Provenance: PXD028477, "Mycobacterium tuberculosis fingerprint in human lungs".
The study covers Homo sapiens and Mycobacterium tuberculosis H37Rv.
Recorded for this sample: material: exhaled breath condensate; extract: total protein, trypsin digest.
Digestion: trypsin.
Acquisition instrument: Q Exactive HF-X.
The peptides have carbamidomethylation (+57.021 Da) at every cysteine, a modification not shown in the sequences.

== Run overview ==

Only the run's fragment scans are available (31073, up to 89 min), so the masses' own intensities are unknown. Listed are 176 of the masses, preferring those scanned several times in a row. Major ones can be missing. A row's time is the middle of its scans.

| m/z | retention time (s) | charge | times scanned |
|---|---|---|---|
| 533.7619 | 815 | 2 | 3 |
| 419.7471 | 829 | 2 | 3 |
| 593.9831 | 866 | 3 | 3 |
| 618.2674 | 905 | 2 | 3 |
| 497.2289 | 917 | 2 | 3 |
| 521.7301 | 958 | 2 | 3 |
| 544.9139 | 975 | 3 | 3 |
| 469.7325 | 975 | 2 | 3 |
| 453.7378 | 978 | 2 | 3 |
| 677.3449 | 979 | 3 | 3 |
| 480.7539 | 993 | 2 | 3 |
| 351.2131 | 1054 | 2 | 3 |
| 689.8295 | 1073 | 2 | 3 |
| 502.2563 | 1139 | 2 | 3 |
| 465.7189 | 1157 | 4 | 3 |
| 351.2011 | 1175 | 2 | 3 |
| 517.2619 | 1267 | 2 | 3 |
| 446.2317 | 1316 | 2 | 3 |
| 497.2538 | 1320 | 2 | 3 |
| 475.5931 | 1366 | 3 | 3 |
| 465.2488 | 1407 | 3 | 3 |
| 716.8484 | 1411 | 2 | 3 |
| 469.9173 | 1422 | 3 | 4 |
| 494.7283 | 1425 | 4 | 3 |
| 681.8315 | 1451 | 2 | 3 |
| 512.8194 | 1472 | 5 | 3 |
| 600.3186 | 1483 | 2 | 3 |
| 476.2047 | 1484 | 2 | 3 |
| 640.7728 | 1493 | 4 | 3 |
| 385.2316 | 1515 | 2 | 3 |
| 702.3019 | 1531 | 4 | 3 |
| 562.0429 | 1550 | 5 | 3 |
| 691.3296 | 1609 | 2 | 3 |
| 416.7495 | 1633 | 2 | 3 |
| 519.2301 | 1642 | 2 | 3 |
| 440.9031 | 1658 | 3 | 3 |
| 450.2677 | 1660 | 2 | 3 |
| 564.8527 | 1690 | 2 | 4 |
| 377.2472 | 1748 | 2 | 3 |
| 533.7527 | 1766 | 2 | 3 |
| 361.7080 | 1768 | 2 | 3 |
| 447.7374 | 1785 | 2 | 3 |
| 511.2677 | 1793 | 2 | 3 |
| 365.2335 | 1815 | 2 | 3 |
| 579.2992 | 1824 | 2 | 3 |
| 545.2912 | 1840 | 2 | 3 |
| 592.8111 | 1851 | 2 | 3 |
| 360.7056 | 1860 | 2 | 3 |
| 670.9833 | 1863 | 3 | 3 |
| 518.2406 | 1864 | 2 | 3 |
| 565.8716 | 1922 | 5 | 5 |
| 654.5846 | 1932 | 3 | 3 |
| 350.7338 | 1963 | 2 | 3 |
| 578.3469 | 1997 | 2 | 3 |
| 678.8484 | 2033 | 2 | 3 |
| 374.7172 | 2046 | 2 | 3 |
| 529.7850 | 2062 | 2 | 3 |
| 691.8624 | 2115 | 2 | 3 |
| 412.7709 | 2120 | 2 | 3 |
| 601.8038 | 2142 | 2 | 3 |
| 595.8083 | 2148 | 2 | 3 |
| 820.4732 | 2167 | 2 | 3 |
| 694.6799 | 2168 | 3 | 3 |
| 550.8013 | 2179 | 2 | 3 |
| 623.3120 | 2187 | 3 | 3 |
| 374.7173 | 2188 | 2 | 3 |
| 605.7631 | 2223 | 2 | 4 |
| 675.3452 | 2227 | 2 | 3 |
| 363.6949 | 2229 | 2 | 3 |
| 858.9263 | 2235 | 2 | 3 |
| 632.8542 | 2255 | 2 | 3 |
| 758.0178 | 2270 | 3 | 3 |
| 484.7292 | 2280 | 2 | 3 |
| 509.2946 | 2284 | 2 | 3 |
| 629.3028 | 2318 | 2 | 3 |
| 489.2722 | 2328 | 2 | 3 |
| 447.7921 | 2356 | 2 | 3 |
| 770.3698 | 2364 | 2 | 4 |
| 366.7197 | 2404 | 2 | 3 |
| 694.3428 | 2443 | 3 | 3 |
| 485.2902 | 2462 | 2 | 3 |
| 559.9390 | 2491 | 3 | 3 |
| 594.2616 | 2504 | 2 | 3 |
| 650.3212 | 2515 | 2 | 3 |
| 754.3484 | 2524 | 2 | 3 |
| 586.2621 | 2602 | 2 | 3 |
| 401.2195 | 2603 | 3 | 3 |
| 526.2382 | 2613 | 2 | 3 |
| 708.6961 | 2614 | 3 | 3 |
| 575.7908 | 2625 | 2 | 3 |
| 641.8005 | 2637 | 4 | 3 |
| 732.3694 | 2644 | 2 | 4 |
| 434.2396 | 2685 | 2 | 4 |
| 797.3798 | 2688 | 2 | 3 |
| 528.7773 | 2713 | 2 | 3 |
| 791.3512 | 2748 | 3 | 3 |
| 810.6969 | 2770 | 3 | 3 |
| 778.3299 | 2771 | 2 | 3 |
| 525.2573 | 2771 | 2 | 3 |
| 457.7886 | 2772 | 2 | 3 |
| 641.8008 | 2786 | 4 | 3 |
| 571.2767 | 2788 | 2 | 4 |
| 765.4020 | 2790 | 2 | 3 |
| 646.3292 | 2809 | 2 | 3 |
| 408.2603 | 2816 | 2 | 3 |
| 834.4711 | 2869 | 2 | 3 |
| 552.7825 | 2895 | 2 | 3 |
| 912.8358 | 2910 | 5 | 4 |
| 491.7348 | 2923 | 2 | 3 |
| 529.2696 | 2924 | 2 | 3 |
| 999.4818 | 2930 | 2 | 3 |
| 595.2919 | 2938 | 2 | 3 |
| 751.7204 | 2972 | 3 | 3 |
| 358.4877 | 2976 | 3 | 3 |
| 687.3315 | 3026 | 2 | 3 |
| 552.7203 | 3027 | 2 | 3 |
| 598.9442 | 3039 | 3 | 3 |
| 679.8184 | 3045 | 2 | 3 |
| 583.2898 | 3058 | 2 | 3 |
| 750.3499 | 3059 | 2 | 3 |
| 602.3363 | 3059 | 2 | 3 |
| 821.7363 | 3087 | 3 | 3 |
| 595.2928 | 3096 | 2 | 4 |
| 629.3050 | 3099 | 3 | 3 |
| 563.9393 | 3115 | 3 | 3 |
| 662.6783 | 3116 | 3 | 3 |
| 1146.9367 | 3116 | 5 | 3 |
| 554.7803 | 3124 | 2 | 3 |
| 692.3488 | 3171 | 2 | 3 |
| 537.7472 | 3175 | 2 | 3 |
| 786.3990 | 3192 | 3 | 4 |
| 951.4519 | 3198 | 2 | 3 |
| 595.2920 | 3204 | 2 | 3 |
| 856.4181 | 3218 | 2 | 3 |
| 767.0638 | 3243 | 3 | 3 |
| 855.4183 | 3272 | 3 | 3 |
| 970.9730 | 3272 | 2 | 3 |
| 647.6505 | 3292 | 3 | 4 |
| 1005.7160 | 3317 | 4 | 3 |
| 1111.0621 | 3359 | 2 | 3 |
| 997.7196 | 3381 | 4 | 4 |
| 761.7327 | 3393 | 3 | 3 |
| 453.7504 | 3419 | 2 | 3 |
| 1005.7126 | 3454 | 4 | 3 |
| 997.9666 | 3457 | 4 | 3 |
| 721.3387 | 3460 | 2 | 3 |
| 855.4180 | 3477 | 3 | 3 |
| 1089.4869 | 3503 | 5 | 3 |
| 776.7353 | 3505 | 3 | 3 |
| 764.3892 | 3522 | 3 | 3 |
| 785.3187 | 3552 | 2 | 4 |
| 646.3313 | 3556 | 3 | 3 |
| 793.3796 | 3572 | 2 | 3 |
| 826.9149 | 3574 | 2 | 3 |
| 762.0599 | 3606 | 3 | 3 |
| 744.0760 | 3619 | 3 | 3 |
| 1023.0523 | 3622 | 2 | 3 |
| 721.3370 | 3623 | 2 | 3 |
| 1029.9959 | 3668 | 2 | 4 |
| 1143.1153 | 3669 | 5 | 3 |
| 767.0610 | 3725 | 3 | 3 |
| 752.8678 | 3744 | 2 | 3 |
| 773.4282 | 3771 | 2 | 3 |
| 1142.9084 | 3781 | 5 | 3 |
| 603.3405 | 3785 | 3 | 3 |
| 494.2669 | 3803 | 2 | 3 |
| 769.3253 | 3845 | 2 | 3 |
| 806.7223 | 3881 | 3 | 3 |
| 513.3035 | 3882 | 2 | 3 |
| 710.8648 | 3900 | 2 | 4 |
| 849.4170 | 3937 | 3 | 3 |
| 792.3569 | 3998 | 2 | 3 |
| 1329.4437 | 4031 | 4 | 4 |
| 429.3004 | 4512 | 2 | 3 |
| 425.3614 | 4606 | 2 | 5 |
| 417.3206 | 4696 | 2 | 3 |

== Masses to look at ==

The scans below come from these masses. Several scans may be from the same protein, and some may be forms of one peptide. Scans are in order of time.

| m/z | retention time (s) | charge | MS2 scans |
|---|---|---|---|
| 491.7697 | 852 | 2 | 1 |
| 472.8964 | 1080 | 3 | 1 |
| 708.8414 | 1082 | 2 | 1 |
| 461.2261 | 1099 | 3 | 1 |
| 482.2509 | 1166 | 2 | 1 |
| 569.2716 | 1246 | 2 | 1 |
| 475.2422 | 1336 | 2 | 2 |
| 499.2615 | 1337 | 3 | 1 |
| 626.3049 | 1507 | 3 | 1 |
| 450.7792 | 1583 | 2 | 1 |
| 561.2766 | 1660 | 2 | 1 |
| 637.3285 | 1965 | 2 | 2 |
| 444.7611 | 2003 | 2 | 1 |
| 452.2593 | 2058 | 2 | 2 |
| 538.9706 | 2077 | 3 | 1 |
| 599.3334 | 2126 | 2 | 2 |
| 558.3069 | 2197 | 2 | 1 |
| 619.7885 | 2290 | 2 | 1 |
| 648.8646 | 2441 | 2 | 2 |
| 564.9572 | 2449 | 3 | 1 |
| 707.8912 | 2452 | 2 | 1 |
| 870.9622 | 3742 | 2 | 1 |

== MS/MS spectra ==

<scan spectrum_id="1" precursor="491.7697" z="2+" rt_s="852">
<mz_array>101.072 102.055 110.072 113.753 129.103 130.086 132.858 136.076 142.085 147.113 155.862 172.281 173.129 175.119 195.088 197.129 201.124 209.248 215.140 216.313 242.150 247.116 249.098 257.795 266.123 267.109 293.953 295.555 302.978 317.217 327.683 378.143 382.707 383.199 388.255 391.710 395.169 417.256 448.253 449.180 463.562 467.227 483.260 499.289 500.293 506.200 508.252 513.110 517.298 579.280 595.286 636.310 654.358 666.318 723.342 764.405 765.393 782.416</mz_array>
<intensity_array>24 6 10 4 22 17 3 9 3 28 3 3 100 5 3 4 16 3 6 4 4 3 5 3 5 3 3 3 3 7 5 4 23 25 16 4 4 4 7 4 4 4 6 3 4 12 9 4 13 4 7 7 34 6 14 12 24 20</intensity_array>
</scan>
ID: SIQHEAGIK
Est. probability: 99%
Competing matches: none
Protein: Delta(24)-sterol reductase (Rv3719, O69686, Mycobacterium tuberculosis)
Marked peaks: immonium Q (101.072) | immonium E (102.055) | immonium H (110.072) | y_1-H2O (129.103) | y_1-NH3 (130.086) | y_1 (147.113) | a_2 (173.129) | b_2 (201.124) | internal IQ (242.150) | internal HE-H2O (249.098) | internal QH (266.123) | internal HE (267.109) | y_3 (317.217) | y_6++ (327.683) | y_7-H2O++ (382.707) | y_7-NH3++ (383.199) | y_4 (388.255) | y_7++ (391.710) | internal QHE (395.169) | y_8++ (448.253) | precursor-NH3++ (483.260) | y_5-H2O (499.289) | internal IQHE (508.252) | y_5 (517.298) | b_5 (595.286) | y_6 (654.358) | b_6 (666.318) | b_7 (723.342) | y_7-H2O (764.405) | y_7-NH3 (765.393) | y_7 (782.416)

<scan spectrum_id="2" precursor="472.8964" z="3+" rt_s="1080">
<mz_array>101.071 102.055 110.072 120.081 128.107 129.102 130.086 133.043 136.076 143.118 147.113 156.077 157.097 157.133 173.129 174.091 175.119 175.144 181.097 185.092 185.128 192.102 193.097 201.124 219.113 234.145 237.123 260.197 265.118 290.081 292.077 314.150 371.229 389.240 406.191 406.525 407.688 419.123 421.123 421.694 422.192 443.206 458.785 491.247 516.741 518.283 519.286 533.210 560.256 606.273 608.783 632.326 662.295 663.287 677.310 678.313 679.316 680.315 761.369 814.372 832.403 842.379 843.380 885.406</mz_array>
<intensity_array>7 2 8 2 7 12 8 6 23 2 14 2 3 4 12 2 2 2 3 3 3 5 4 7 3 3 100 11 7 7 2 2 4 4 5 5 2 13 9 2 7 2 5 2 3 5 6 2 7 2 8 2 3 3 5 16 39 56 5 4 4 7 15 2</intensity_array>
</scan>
ID: VTPSFAHADEGASK
Est. probability: 99%
Competing matches: none
Protein: 34 kDa antigenic protein homolog (Rv0954, P9WIR9, Mycobacterium tuberculosis)
Marked peaks: immonium E (102.055) | immonium H (110.072) | immonium F (120.081) | y_1-H2O (129.102) | y_1-NH3 (130.086) | y_1 (147.113) | a_2 (173.129) | b_2 (201.124) | y_2 (234.145) | y_5-H2O++ (237.123) | y_12+++ (406.191) | y_12+++ iso1 (406.525) | y_8++ (407.688) | y_9++ (443.206) | y_5 (491.247) | y_10++ (516.741) | y_11++ (560.256) | y_6 (606.273) | y_12++ (608.783) | y_7 (677.310) | y_8 (814.372) | y_9 (885.406)

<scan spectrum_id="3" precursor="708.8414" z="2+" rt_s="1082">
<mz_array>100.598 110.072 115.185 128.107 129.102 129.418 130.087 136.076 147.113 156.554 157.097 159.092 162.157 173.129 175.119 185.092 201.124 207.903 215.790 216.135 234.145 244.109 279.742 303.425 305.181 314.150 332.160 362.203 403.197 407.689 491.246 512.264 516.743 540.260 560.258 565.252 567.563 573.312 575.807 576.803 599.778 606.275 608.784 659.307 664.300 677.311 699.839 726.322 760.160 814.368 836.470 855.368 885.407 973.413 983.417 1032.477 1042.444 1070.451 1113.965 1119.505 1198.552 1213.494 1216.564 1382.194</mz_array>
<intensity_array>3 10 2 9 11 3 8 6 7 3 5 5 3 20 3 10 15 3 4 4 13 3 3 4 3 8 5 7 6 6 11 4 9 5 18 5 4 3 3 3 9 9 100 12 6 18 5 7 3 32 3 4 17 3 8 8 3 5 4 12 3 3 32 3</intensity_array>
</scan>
The same neutral mass as scan 2, in a different charge state and at about the same time. Shared peaks include scan 2's y_6, y_7, y_8, y_8++, y_9, y_10++, y_11++ and y_12++.
ID: VTPSFAHADEGASK
Est. probability: 99%
Competing matches: none
Protein: 34 kDa antigenic protein homolog (Rv0954, P9WIR9, Mycobacterium tuberculosis)
Marked peaks: immonium H (110.072) | y_1-H2O (129.102) | y_1-NH3 (130.087) | y_1 (147.113) | internal PS-CO (157.097) | a_2 (173.129) | internal PS (185.092) | b_2 (201.124) | y_2-H2O (216.135) | y_2 (234.145) | y_3 (305.181) | internal PSF-H2O (314.150) | internal PSF (332.160) | y_4 (362.203) | internal PSFA (403.197) | y_8++ (407.689) | y_5 (491.246) | y_10++ (516.743) | internal PSFAH (540.260) | y_11++ (560.258) | y_12-H2O++ (599.778) | y_6 (606.275) | y_12++ (608.784) | y_13++ (659.307) | y_7 (677.311) | precursor-H2O++ (699.839) | y_8 (814.368) | y_9 (885.407) | y_10 (1032.477) | y_11 (1119.505) | y_12-H2O (1198.552) | y_12 (1216.564)

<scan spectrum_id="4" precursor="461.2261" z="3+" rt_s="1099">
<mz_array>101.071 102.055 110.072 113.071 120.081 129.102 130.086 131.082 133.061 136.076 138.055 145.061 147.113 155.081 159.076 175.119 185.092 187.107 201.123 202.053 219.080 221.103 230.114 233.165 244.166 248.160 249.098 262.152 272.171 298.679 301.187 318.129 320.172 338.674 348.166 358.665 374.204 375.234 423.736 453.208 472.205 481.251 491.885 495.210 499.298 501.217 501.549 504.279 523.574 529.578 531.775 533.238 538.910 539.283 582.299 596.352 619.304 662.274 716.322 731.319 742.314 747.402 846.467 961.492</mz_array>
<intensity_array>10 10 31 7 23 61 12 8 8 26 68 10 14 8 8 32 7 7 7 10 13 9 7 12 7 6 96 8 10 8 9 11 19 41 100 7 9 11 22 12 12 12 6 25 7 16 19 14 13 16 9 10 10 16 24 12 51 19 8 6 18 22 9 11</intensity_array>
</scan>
ID: AM[Oxidation]TTDVKDELSR
Est. probability: 99%
Competing matches: none
Protein: Probable cell division protein WhiA (whiA, P9WF45, Mycobacterium tuberculosis)
Marked peaks: immonium E (102.055) | b_2-CH4SO (155.081) | y_1 (175.119) | b_2 (219.080) | y_2 (262.152) | internal TTD (318.129) | y_6++ (374.204) | y_3 (375.234) | y_7++ (423.736) | b_5-CH4SO (472.205) | y_8++ (481.251) | y_4 (504.279) | y_9++ (531.775) | y_10++ (582.299) | y_5 (619.304) | y_6 (747.402) | y_7 (846.467) | y_8 (961.492)

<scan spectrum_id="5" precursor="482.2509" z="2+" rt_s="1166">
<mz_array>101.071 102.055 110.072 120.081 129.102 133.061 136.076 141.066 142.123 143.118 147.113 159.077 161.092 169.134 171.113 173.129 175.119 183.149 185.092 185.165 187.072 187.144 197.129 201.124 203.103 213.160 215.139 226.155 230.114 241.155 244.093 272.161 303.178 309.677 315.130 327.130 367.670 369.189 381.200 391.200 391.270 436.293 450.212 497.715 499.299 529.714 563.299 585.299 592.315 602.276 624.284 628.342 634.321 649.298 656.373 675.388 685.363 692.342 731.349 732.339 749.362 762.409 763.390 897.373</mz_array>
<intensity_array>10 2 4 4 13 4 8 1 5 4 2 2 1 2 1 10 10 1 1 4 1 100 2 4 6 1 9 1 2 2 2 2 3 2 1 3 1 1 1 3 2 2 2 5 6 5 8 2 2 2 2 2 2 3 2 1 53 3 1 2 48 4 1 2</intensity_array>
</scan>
ID: TIGELM[Oxidation]QR
Est. probability: 99%
Competing matches: none
Protein: Large ribosomal subunit protein uL13 (rplM, P9WHE1, Mycobacterium tuberculosis)
Marked peaks: immonium Q (101.071) | immonium E (102.055) | internal IG-CO (143.118) | internal GE-CO (159.077) | internal IG (171.113) | y_1 (175.119) | internal GE (187.072) | a_2 (187.144) | b_2-H2O (197.129) | b_2 (215.139) | b_3 (272.161) | y_2 (303.178) | y_3 (450.212) | y_4-CH4SO (499.299) | y_4 (563.299) | y_5-CH4SO (628.342) | y_6-CH4SO (685.363) | y_5 (692.342) | y_6-H2O (731.349) | y_6-NH3 (732.339) | y_6 (749.362)

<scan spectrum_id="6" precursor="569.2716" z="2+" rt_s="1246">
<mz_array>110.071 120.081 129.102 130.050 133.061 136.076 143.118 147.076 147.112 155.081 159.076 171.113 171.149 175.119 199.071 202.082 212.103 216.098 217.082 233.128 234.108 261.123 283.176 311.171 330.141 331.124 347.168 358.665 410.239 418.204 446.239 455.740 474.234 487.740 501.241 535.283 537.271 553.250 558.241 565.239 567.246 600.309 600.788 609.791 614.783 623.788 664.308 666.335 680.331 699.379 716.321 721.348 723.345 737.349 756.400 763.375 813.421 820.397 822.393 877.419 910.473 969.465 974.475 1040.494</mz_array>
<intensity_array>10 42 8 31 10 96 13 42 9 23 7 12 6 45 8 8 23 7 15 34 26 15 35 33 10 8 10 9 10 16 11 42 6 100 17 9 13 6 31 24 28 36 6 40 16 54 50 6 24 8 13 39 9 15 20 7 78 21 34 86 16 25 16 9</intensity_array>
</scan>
ID: YPGGVVM[Oxidation]AGDR
Est. probability: 99%
Competing matches: none
Protein: Proteasome subunit beta (prcB, P9WHT9, Mycobacterium tuberculosis)
Marked peaks: immonium Y (136.076) | y_1 (175.119) | internal PGG (212.103) | a_2 (233.128) | b_2 (261.123) | internal PGGV (311.171) | y_3-NH3 (330.141) | y_3 (347.168) | internal PGGVV (410.239) | y_4 (418.204) | a_5 (446.239) | y_10-CH4SO++ (455.740) | b_5 (474.234) | y_10++ (487.740) | y_5-CH4SO (501.241) | precursor-CH4SO++ (537.271) | y_5 (565.239) | y_6-CH4SO (600.309) | y_6 (664.308) | y_7-CH4SO (699.379) | y_8-CH4SO (756.400) | y_7 (763.375) | y_9-CH4SO (813.421) | y_8 (820.397) | y_9 (877.419) | y_10-CH4SO (910.473) | y_10 (974.475)

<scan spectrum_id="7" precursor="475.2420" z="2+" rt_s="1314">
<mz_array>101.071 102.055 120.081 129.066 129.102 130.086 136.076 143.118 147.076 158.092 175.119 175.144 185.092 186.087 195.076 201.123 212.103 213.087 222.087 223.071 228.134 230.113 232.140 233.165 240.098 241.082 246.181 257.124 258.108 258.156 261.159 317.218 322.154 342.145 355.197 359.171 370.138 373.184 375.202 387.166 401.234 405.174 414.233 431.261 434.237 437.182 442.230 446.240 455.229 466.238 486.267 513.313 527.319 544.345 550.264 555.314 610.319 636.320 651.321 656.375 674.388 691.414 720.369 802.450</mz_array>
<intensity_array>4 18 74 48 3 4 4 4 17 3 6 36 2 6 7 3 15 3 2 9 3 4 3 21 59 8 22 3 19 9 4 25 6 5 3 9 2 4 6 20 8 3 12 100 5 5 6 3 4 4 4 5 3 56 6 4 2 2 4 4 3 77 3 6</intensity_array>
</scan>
ID: QTGLLDM[Oxidation]R
Est. probability: 90%
Competing matches: none
Protein: Probable cell division protein WhiA (whiA, P9WF45, Mycobacterium tuberculosis)
Marked peaks: a_1 (101.071) | y_1-NH3 (158.092) | y_1 (175.119) | b_2-H2O (212.103) | b_2-NH3 (213.087) | b_2 (230.113) | y_2-CH4SO (258.156) | y_2 (322.154) | y_3-CH4SO (373.184) | y_3 (437.182) | precursor-H2O++ (466.238) | y_4-CH4SO (486.267) | y_4 (550.264) | b_6-H2O (610.319) | y_6-CH4SO (656.375) | y_6 (720.369)

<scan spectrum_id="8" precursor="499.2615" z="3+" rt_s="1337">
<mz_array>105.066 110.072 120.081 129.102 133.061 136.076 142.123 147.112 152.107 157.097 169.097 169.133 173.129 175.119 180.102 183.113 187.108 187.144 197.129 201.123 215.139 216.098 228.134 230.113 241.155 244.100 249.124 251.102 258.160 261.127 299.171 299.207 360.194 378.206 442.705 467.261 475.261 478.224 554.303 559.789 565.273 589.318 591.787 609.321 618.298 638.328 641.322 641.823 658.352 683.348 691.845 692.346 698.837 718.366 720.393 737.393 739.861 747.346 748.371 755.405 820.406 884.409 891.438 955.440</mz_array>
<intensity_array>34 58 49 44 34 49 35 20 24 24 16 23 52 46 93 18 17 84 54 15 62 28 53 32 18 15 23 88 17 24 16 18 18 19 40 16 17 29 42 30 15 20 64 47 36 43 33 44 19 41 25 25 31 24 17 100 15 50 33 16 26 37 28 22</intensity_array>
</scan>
ID: LTVGAVAHEGPM[Oxidation]AAR
Est. probability: 99%
Competing matches: none
Protein: Dihydroorotase (pyrC, P9WHL3, Mycobacterium tuberculosis)
Marked peaks: immonium H (110.072) | y_1 (175.119) | a_2 (187.144) | b_2-H2O (197.129) | b_2 (215.139) | internal VGA (228.134) | internal GAVA (299.171) | y_8++ (442.705) | y_9++ (478.224) | y_6-CH4SO (554.303) | y_12-CH4SO++ (559.789) | y_12++ (591.787) | y_13-CH4SO++ (609.321) | y_6 (618.298) | y_13++ (641.322) | y_13++ iso1 (641.823) | y_7-CH4SO (683.348) | y_14++ (691.845) | y_14++ iso1 (692.346) | y_7 (747.346) | y_8-CH4SO (820.406) | y_8 (884.409) | y_9-CH4SO (891.438) | y_9 (955.440)

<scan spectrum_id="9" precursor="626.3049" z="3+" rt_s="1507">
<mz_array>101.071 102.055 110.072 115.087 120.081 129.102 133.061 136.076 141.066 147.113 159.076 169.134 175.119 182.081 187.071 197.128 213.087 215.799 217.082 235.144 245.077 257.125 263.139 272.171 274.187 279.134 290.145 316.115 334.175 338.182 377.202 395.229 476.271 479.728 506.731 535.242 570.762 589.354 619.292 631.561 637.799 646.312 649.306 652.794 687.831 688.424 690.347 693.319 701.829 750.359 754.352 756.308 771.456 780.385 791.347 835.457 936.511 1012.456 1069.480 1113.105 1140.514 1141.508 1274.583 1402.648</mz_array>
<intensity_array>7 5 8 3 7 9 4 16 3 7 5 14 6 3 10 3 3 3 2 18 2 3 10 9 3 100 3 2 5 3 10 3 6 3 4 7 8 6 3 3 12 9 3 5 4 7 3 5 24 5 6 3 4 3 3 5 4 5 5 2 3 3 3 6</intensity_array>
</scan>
ID: VYAGPEHPHSAQQPVPY
Est. probability: 99%
Competing matches: none
Protein: Large ribosomal subunit protein uL13 (rplM, P9WHE1, Mycobacterium tuberculosis)
Marked peaks: immonium Q (101.071) | immonium E (102.055) | immonium H (110.072) | immonium Y (136.076) | internal SA-H2O (141.066) | internal SA (159.076) | internal PV-CO (169.134) | y_1 (182.081) | internal PV (197.128) | a_2 (235.144) | internal QQ (257.125) | b_2 (263.139) | y_2 (279.134) | b_3 (334.175) | b_12++ (637.799) | internal PHSAQQ (649.306) | b_13-NH3++ (693.319) | b_13++ (701.829) | b_14++ (750.359) | b_7 (754.352) | b_12 (1274.583) | b_13 (1402.648)

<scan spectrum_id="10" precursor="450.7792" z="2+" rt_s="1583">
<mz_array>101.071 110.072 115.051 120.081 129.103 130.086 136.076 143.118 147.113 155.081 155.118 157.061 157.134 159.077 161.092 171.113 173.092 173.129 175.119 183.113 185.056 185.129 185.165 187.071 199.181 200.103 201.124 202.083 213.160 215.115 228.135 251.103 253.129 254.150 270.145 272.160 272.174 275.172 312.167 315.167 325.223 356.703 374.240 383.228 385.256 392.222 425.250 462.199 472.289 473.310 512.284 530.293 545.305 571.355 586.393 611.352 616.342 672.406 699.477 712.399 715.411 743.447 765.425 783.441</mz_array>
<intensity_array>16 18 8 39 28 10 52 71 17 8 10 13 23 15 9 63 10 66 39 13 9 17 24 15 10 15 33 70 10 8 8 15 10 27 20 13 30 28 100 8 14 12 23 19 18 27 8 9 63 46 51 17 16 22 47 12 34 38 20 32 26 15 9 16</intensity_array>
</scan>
ID: SNIIVVGAK
Est. probability: 99%
Competing matches: none
Protein: ESX conserved component EccC2. ESX-2 type VII secretion system protein. Possible membrane protein (eccC2, O05450, Mycobacterium tuberculosis)
Marked peaks: y_1-H2O (129.103) | y_1-NH3 (130.086) | y_1 (147.113) | b_2-NH3 (185.056) | y_2-NH3 (201.124) | b_2 (202.083) | y_3 (275.172) | b_3 (315.167) | y_4 (374.240) | y_5 (473.310) | y_6 (586.393) | y_7 (699.477)

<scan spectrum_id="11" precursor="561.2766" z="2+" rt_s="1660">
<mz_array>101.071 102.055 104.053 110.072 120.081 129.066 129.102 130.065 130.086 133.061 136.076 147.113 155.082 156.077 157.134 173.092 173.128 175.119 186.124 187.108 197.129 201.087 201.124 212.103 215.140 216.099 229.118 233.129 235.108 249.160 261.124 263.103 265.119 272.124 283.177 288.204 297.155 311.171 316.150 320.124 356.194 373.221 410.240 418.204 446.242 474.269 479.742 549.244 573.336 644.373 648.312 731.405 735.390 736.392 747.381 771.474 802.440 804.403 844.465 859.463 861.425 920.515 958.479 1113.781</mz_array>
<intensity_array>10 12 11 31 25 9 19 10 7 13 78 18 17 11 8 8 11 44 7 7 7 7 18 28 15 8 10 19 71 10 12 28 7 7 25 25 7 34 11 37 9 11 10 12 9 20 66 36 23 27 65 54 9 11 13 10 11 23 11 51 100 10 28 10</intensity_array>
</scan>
Relative to scan 6, this peptide measures about 15.99 Da lighter. Shared peaks include that scan's b_2, y_1 and y_4. Moved by the same mass: scan 6's y_5 to 549.244, y_6 to 648.312, y_7 to 747.381, y_8 to 804.403, y_9 to 861.425.
ID: YPGGVVMAGDR
Est. probability: 99%
Competing matches: none
Protein: Proteasome subunit beta (prcB, P9WHT9, Mycobacterium tuberculosis)
Marked peaks: immonium M (104.053) | immonium Y (136.076) | y_1 (175.119) | internal PGG (212.103) | a_2 (233.129) | b_2 (261.124) | internal PGGV (311.171) | y_6-NH3++ (316.150) | internal PGGVV (410.240) | y_4 (418.204) | y_10++ (479.742) | y_5 (549.244) | y_6 (648.312) | y_7 (747.381) | y_8 (804.403) | y_9 (861.425) | y_10 (958.479)

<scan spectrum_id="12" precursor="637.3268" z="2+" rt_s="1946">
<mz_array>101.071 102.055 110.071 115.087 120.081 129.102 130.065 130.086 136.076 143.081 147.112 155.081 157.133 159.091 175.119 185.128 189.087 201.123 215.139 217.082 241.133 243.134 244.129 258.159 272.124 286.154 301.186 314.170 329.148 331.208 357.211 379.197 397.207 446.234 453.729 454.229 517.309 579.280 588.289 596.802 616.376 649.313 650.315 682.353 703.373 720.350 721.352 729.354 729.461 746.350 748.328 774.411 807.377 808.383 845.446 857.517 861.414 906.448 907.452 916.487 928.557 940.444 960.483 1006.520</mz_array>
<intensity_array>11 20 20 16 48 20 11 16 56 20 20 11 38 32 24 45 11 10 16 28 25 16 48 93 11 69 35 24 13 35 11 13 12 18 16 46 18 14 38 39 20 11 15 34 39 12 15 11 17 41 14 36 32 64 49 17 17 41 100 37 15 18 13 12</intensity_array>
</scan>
ID: ALEVLDNAM[Oxidation]PGK
Est. probability: 90%
Competing matches: none
Protein: Ribonuclease 3 (rnc, P9WH03, Mycobacterium tuberculosis)
Marked peaks: immonium E (102.055) | y_1-H2O (129.102) | y_1-NH3 (130.086) | y_1 (147.112) | a_2 (157.133) | b_2 (185.128) | y_3 (301.186) | b_3 (314.170) | y_7 (748.328) | y_8 (861.414) | y_9 (960.483) | b_10-CH4SO (1006.520)
Probable co-eluting peptide: SEEAQLVVVGSR, charge 2, m/z 637.34; its peaks: y_1 (175.119) | b_2 (217.082) | y_5 (517.309) | y_6 (616.376) | y_7 (729.461) | y_8 (857.517) | y_9 (928.557)

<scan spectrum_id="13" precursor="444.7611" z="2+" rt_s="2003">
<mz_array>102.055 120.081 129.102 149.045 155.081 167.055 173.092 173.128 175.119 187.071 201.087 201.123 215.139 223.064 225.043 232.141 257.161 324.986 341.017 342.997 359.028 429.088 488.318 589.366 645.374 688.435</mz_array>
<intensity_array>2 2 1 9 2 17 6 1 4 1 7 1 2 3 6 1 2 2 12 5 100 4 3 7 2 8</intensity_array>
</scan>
ID: AEVTSLLR
Est. probability: 99%
Competing matches: none
Protein: Probable cell division protein WhiA (whiA, P9WF45, Mycobacterium tuberculosis)
Marked peaks: immonium E (102.055) | a_2 (173.092) | y_1 (175.119) | b_2 (201.087) | y_4 (488.318) | y_5 (589.366) | y_6 (688.435)

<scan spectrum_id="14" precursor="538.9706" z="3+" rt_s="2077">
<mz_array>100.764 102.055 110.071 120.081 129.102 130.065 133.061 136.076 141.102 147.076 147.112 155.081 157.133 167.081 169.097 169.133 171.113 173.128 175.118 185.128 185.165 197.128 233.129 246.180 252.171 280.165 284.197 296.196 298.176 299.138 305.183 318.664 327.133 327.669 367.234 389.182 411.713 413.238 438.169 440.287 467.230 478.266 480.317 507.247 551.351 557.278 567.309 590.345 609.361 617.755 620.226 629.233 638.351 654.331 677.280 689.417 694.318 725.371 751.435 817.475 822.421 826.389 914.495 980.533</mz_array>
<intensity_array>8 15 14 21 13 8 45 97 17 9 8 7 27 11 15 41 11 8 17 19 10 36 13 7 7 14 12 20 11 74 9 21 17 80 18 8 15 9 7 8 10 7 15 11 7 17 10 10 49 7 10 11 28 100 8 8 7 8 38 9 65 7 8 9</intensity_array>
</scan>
ID: LAPVVALEPAPGTHSR
Est. probability: 99%
Competing matches: none
Protein: Conserved protein (Rv2955c, P95137, Mycobacterium tuberculosis)
Marked peaks: immonium E (102.055) | immonium H (110.071) | a_2 (157.133) | y_1 (175.118) | b_2 (185.128) | internal VAL (284.197) | internal PVV (296.196) | y_6-H2O++ (318.664) | y_6++ (327.669) | internal APVV (367.234) | y_8++ (411.713) | internal VALE (413.238) | y_9-H2O++ (467.230) | b_5 (480.317) | b_6 (551.351) | y_5 (557.278) | internal PVVALE (609.361) | y_6 (654.331) | y_7 (725.371) | y_8 (822.421)

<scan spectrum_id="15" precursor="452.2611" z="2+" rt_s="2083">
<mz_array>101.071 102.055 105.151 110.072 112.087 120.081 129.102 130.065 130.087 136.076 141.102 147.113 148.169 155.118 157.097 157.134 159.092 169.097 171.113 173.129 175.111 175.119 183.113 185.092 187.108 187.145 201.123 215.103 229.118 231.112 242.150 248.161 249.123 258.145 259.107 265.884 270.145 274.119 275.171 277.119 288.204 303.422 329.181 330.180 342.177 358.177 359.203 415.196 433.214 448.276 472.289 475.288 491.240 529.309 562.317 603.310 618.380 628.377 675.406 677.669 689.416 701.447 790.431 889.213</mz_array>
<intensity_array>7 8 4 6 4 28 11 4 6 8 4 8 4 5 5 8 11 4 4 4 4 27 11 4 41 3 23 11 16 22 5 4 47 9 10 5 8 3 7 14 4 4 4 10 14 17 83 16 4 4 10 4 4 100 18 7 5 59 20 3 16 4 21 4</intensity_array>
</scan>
ID: LDLSSLQK
Est. probability: 99%
Competing matches: none
Protein: ESX conserved component EccC2. ESX-2 type VII secretion system protein. Possible membrane protein (eccC2, O05450, Mycobacterium tuberculosis)
Marked peaks: immonium Q (101.071) | y_1-H2O (129.102) | y_1-NH3 (130.087) | y_1 (147.113) | a_2 (201.123) | b_2 (229.118) | y_2-NH3 (258.145) | y_2 (275.171) | y_4 (475.288) | y_5 (562.317) | y_6 (675.406) | y_7 (790.431)

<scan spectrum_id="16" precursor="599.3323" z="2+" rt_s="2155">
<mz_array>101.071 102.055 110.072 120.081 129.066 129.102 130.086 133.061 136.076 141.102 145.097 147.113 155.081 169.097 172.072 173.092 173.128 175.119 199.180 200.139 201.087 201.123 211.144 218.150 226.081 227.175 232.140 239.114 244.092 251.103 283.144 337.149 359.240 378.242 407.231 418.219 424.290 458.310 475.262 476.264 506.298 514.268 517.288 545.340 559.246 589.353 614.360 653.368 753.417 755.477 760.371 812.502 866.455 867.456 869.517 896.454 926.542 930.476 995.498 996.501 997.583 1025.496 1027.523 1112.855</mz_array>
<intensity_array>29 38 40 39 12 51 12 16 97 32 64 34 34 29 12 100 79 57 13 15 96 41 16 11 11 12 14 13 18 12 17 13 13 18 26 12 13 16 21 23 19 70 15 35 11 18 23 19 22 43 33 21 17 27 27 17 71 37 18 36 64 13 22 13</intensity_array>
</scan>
ID: AEAGGGPISVIAR
Est. probability: 99%
Competing matches: none
Protein: Conserved protein (Rv1429, O06829, Mycobacterium tuberculosis)
Marked peaks: immonium E (102.055) | a_2 (173.092) | y_1 (175.119) | b_2 (201.087) | y_3 (359.240) | y_7++ (378.242) | y_4 (458.310) | y_5 (545.340) | y_7 (755.477) | y_8 (812.502) | y_9 (869.517) | y_10 (926.542) | y_11 (997.583)
Probable co-eluting peptide: GNPGLNEVGWR, charge 2, m/z 599.80; its peaks: b_2 (172.072) | y_3 (418.219) | y_4 (517.288) | y_6 (760.371) | y_8 (930.476)

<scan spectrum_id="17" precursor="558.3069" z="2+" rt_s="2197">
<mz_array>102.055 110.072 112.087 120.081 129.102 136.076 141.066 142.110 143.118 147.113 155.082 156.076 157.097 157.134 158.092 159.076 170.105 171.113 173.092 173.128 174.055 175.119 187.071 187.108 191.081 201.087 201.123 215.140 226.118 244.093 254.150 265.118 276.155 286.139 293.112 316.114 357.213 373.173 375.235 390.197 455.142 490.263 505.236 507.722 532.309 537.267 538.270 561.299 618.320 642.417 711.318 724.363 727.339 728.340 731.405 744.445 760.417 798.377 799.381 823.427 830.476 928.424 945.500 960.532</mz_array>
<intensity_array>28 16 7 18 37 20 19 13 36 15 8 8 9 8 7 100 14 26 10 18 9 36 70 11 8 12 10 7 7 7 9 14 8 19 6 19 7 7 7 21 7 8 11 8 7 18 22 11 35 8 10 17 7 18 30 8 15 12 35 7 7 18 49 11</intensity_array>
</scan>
ID: VADVLSLNER
Est. probability: 98%
Competing matches: none
Protein: Uncharacterized transporter Rv2685 (Rv2685, P9WPD7, Mycobacterium tuberculosis)
Marked peaks: immonium E (102.055) | immonium R-NH3 (112.087) | a_2 (143.118) | y_1-NH3 (158.092) | b_2 (171.113) | y_1 (175.119) | b_3 (286.139) | y_5 (618.320) | y_6 (731.405) | y_7 (830.476) | y_8 (945.500)

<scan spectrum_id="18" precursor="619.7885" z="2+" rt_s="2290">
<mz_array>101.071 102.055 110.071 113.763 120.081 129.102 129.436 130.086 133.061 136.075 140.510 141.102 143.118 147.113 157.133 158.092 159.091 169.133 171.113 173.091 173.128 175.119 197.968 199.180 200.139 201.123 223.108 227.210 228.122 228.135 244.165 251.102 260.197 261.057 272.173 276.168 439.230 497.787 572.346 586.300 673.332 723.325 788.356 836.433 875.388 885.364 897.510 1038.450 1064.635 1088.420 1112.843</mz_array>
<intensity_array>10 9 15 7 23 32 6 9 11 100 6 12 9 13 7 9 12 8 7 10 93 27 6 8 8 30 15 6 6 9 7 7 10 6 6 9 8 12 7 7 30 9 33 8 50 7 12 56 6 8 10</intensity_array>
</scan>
ID: SLYSDSFYTR
Est. probability: 99%
Competing matches: none
Protein: Delta(24)-sterol reductase (Rv3719, O69686, Mycobacterium tuberculosis)
Marked peaks: immonium F (120.081) | immonium Y (136.075) | y_1-NH3 (158.092) | a_2 (173.128) | y_1 (175.119) | b_2 (201.123) | internal YS-CO (223.108) | internal YS (251.102) | y_2 (276.168) | y_3 (439.230) | y_4 (586.300) | y_5 (673.332) | y_6 (788.356) | y_7 (875.388) | y_8 (1038.450)

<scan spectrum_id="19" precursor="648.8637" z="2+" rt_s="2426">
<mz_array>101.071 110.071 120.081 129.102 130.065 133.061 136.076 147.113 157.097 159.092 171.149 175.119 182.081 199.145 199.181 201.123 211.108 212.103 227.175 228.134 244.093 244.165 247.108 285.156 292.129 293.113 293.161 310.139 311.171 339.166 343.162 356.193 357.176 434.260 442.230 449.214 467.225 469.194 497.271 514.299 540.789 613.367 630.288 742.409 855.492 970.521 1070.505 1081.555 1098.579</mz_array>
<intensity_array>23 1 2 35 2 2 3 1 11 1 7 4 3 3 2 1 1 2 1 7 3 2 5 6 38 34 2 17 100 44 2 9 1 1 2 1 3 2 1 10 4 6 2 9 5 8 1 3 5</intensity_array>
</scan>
ID: VVQDIEVPIER
Est. probability: 99%
Competing matches: none
Protein: Delta(24)-sterol reductase (Rv3719, O69686, Mycobacterium tuberculosis)
Marked peaks: immonium Q (101.071) | a_2 (171.149) | y_1 (175.119) | b_2 (199.145) | b_4 (442.230) | y_4-NH3 (497.271) | y_4 (514.299) | y_9-H2O++ (540.789) | y_5 (613.367) | y_6 (742.409) | y_7 (855.492) | y_8 (970.521) | y_9-NH3 (1081.555) | y_9 (1098.579)

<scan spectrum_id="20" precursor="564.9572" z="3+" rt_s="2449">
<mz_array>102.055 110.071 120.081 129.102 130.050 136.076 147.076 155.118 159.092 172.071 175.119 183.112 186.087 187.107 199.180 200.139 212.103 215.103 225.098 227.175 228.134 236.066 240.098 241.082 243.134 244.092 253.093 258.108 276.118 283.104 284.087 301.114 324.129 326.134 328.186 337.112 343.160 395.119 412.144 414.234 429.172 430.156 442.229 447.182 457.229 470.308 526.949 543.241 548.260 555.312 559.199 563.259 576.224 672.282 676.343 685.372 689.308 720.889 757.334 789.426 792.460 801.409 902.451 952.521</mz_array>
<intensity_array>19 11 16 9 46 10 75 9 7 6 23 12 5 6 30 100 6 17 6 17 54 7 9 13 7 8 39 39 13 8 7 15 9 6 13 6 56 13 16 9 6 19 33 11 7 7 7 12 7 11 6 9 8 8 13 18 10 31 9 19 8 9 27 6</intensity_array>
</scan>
ID: DHAGWPLYPIRPDR
Est. probability: 55%
Competing matches: none
Protein: Delta(24)-sterol reductase (Rv3719, O69686, Mycobacterium tuberculosis), if the peptide is right
Marked peaks: immonium H (110.071) | immonium Y (136.076) | immonium W (159.092) | y_1 (175.119) | a_2 (225.098) | b_2 (253.093) | b_3 (324.129) | y_9-NH3++ (555.312) | y_11++ (685.372) | y_12++ (720.889) | y_13++ (789.426)

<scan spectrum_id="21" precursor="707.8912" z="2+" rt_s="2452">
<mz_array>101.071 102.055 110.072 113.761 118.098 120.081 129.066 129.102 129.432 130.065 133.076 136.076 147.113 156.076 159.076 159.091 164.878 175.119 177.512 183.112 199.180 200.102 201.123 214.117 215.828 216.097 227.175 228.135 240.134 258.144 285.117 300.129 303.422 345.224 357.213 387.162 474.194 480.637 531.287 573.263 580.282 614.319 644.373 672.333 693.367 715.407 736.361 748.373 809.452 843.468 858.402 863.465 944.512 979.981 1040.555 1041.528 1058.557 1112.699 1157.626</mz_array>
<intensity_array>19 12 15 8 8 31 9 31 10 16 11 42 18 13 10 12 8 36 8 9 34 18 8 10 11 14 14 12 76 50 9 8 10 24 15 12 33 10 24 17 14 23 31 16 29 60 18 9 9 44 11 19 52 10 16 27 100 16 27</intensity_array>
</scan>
ID: ASVVNTQALADVAR
Est. probability: 90%
Competing matches: none
Protein: Ribonuclease 3 (rnc, P9WH03, Mycobacterium tuberculosis)
Marked peaks: immonium Q (101.071) | b_2 (159.076) | y_1 (175.119) | internal QA (200.102) | internal VN (214.117) | internal NT (216.097) | b_3-H2O (240.134) | b_3 (258.144) | y_3 (345.224) | b_4 (357.213) | y_5 (531.287) | y_6 (644.373) | y_7 (715.407) | y_8 (843.468) | y_9 (944.512) | y_10-H2O (1040.555) | y_10-NH3 (1041.528) | y_10 (1058.557) | y_11 (1157.626)

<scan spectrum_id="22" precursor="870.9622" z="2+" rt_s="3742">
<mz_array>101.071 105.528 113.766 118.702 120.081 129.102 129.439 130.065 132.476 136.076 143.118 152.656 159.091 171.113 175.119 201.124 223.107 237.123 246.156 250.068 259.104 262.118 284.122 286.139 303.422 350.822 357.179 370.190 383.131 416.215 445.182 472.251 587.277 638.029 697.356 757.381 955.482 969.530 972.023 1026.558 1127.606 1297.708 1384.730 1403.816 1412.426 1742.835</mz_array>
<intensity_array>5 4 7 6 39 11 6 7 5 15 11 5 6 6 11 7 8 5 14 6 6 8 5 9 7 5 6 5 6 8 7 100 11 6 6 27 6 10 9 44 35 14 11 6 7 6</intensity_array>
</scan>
ID: GLDASGLTGVIGIDPEAR
Est. probability: 99%
Competing matches: none
Protein: Delta(24)-sterol reductase (Rv3719, O69686, Mycobacterium tuberculosis)
Marked peaks: a_2 (143.118) | b_2 (171.113) | y_1 (175.119) | y_2 (246.156) | b_3 (286.139) | b_4 (357.179) | y_4 (472.251) | y_5 (587.277) | b_8-H2O (697.356) | y_7 (757.381) | y_9 (969.530) | y_10 (1026.558) | y_11 (1127.606) | y_13 (1297.708) | y_14 (1384.730)

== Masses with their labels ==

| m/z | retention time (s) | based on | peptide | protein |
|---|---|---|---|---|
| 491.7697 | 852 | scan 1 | SIQHEAGIK | Delta(24)-sterol reductase (O69686) |
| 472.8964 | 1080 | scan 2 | VTPSFAHADEGASK | Rv0954 |
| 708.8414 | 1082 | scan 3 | VTPSFAHADEGASK | Rv0954 |
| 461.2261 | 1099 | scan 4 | AM[Oxidation]TTDVKDELSR | whiA |
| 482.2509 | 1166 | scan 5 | TIGELM[Oxidation]QR | rplM |
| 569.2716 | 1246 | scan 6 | YPGGVVM[Oxidation]AGDR | prcB |
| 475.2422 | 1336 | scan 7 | QTGLLDM[Oxidation]R | whiA |
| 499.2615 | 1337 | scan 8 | LTVGAVAHEGPM[Oxidation]AAR | pyrC |
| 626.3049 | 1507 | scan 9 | VYAGPEHPHSAQQPVPY | rplM |
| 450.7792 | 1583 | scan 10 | SNIIVVGAK | eccC2 |
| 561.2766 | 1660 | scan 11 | YPGGVVMAGDR | prcB |
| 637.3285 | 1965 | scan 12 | ALEVLDNAM[Oxidation]PGK | rnc |
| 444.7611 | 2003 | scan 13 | AEVTSLLR | whiA |
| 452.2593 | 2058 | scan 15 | LDLSSLQK | eccC2 |
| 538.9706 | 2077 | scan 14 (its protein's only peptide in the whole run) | LAPVVALEPAPGTHSR | Conserved protein (P95137) (rests on one peptide) |
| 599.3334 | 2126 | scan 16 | AEAGGGPISVIAR | Conserved protein (O06829) |
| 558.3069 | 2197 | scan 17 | VADVLSLNER | Rv2685 |
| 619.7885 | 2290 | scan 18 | SLYSDSFYTR | Delta(24)-sterol reductase (O69686) |
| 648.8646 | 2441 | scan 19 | VVQDIEVPIER | Delta(24)-sterol reductase (O69686) |
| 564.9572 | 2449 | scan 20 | DHAGWPLYPIRPDR (uncertain) | Delta(24)-sterol reductase (O69686), if the peptide is right |
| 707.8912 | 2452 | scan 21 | ASVVNTQALADVAR | rnc |
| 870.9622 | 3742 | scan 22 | GLDASGLTGVIGIDPEAR | Delta(24)-sterol reductase (O69686) |

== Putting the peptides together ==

- Scans 1, 18, 19 and 22: 4 peptides of Delta(24)-sterol reductase (Rv3719, O69686, Mycobacterium tuberculosis). These scans cover residues 63-80, 259-267, 340-350 and 425-434 of its 470 residues. Scan 20 may belong here too.
- Scans 4, 7 and 13: 3 peptides of Probable cell division protein WhiA (whiA, P9WF45, Mycobacterium tuberculosis). These scans cover residues 2-13, 24-31 and 100-107 of its 327 residues.
- Scans 5 and 9: 2 peptides of Large ribosomal subunit protein uL13 (rplM, P9WHE1, Mycobacterium tuberculosis). These scans cover residues 88-95 and 124-140 of its 147 residues.
- Scans 10 and 15: 2 peptides of ESX conserved component EccC2. ESX-2 type VII secretion system protein. Possible membrane protein (eccC2, O05450, Mycobacterium tuberculosis). These scans cover residues 673-680 and 879-887 of its 1396 residues.
- Scans 12 and 21: 2 peptides of Ribonuclease 3 (rnc, P9WH03, Mycobacterium tuberculosis). These scans cover residues 76-89 and 226-237 of its 240 residues.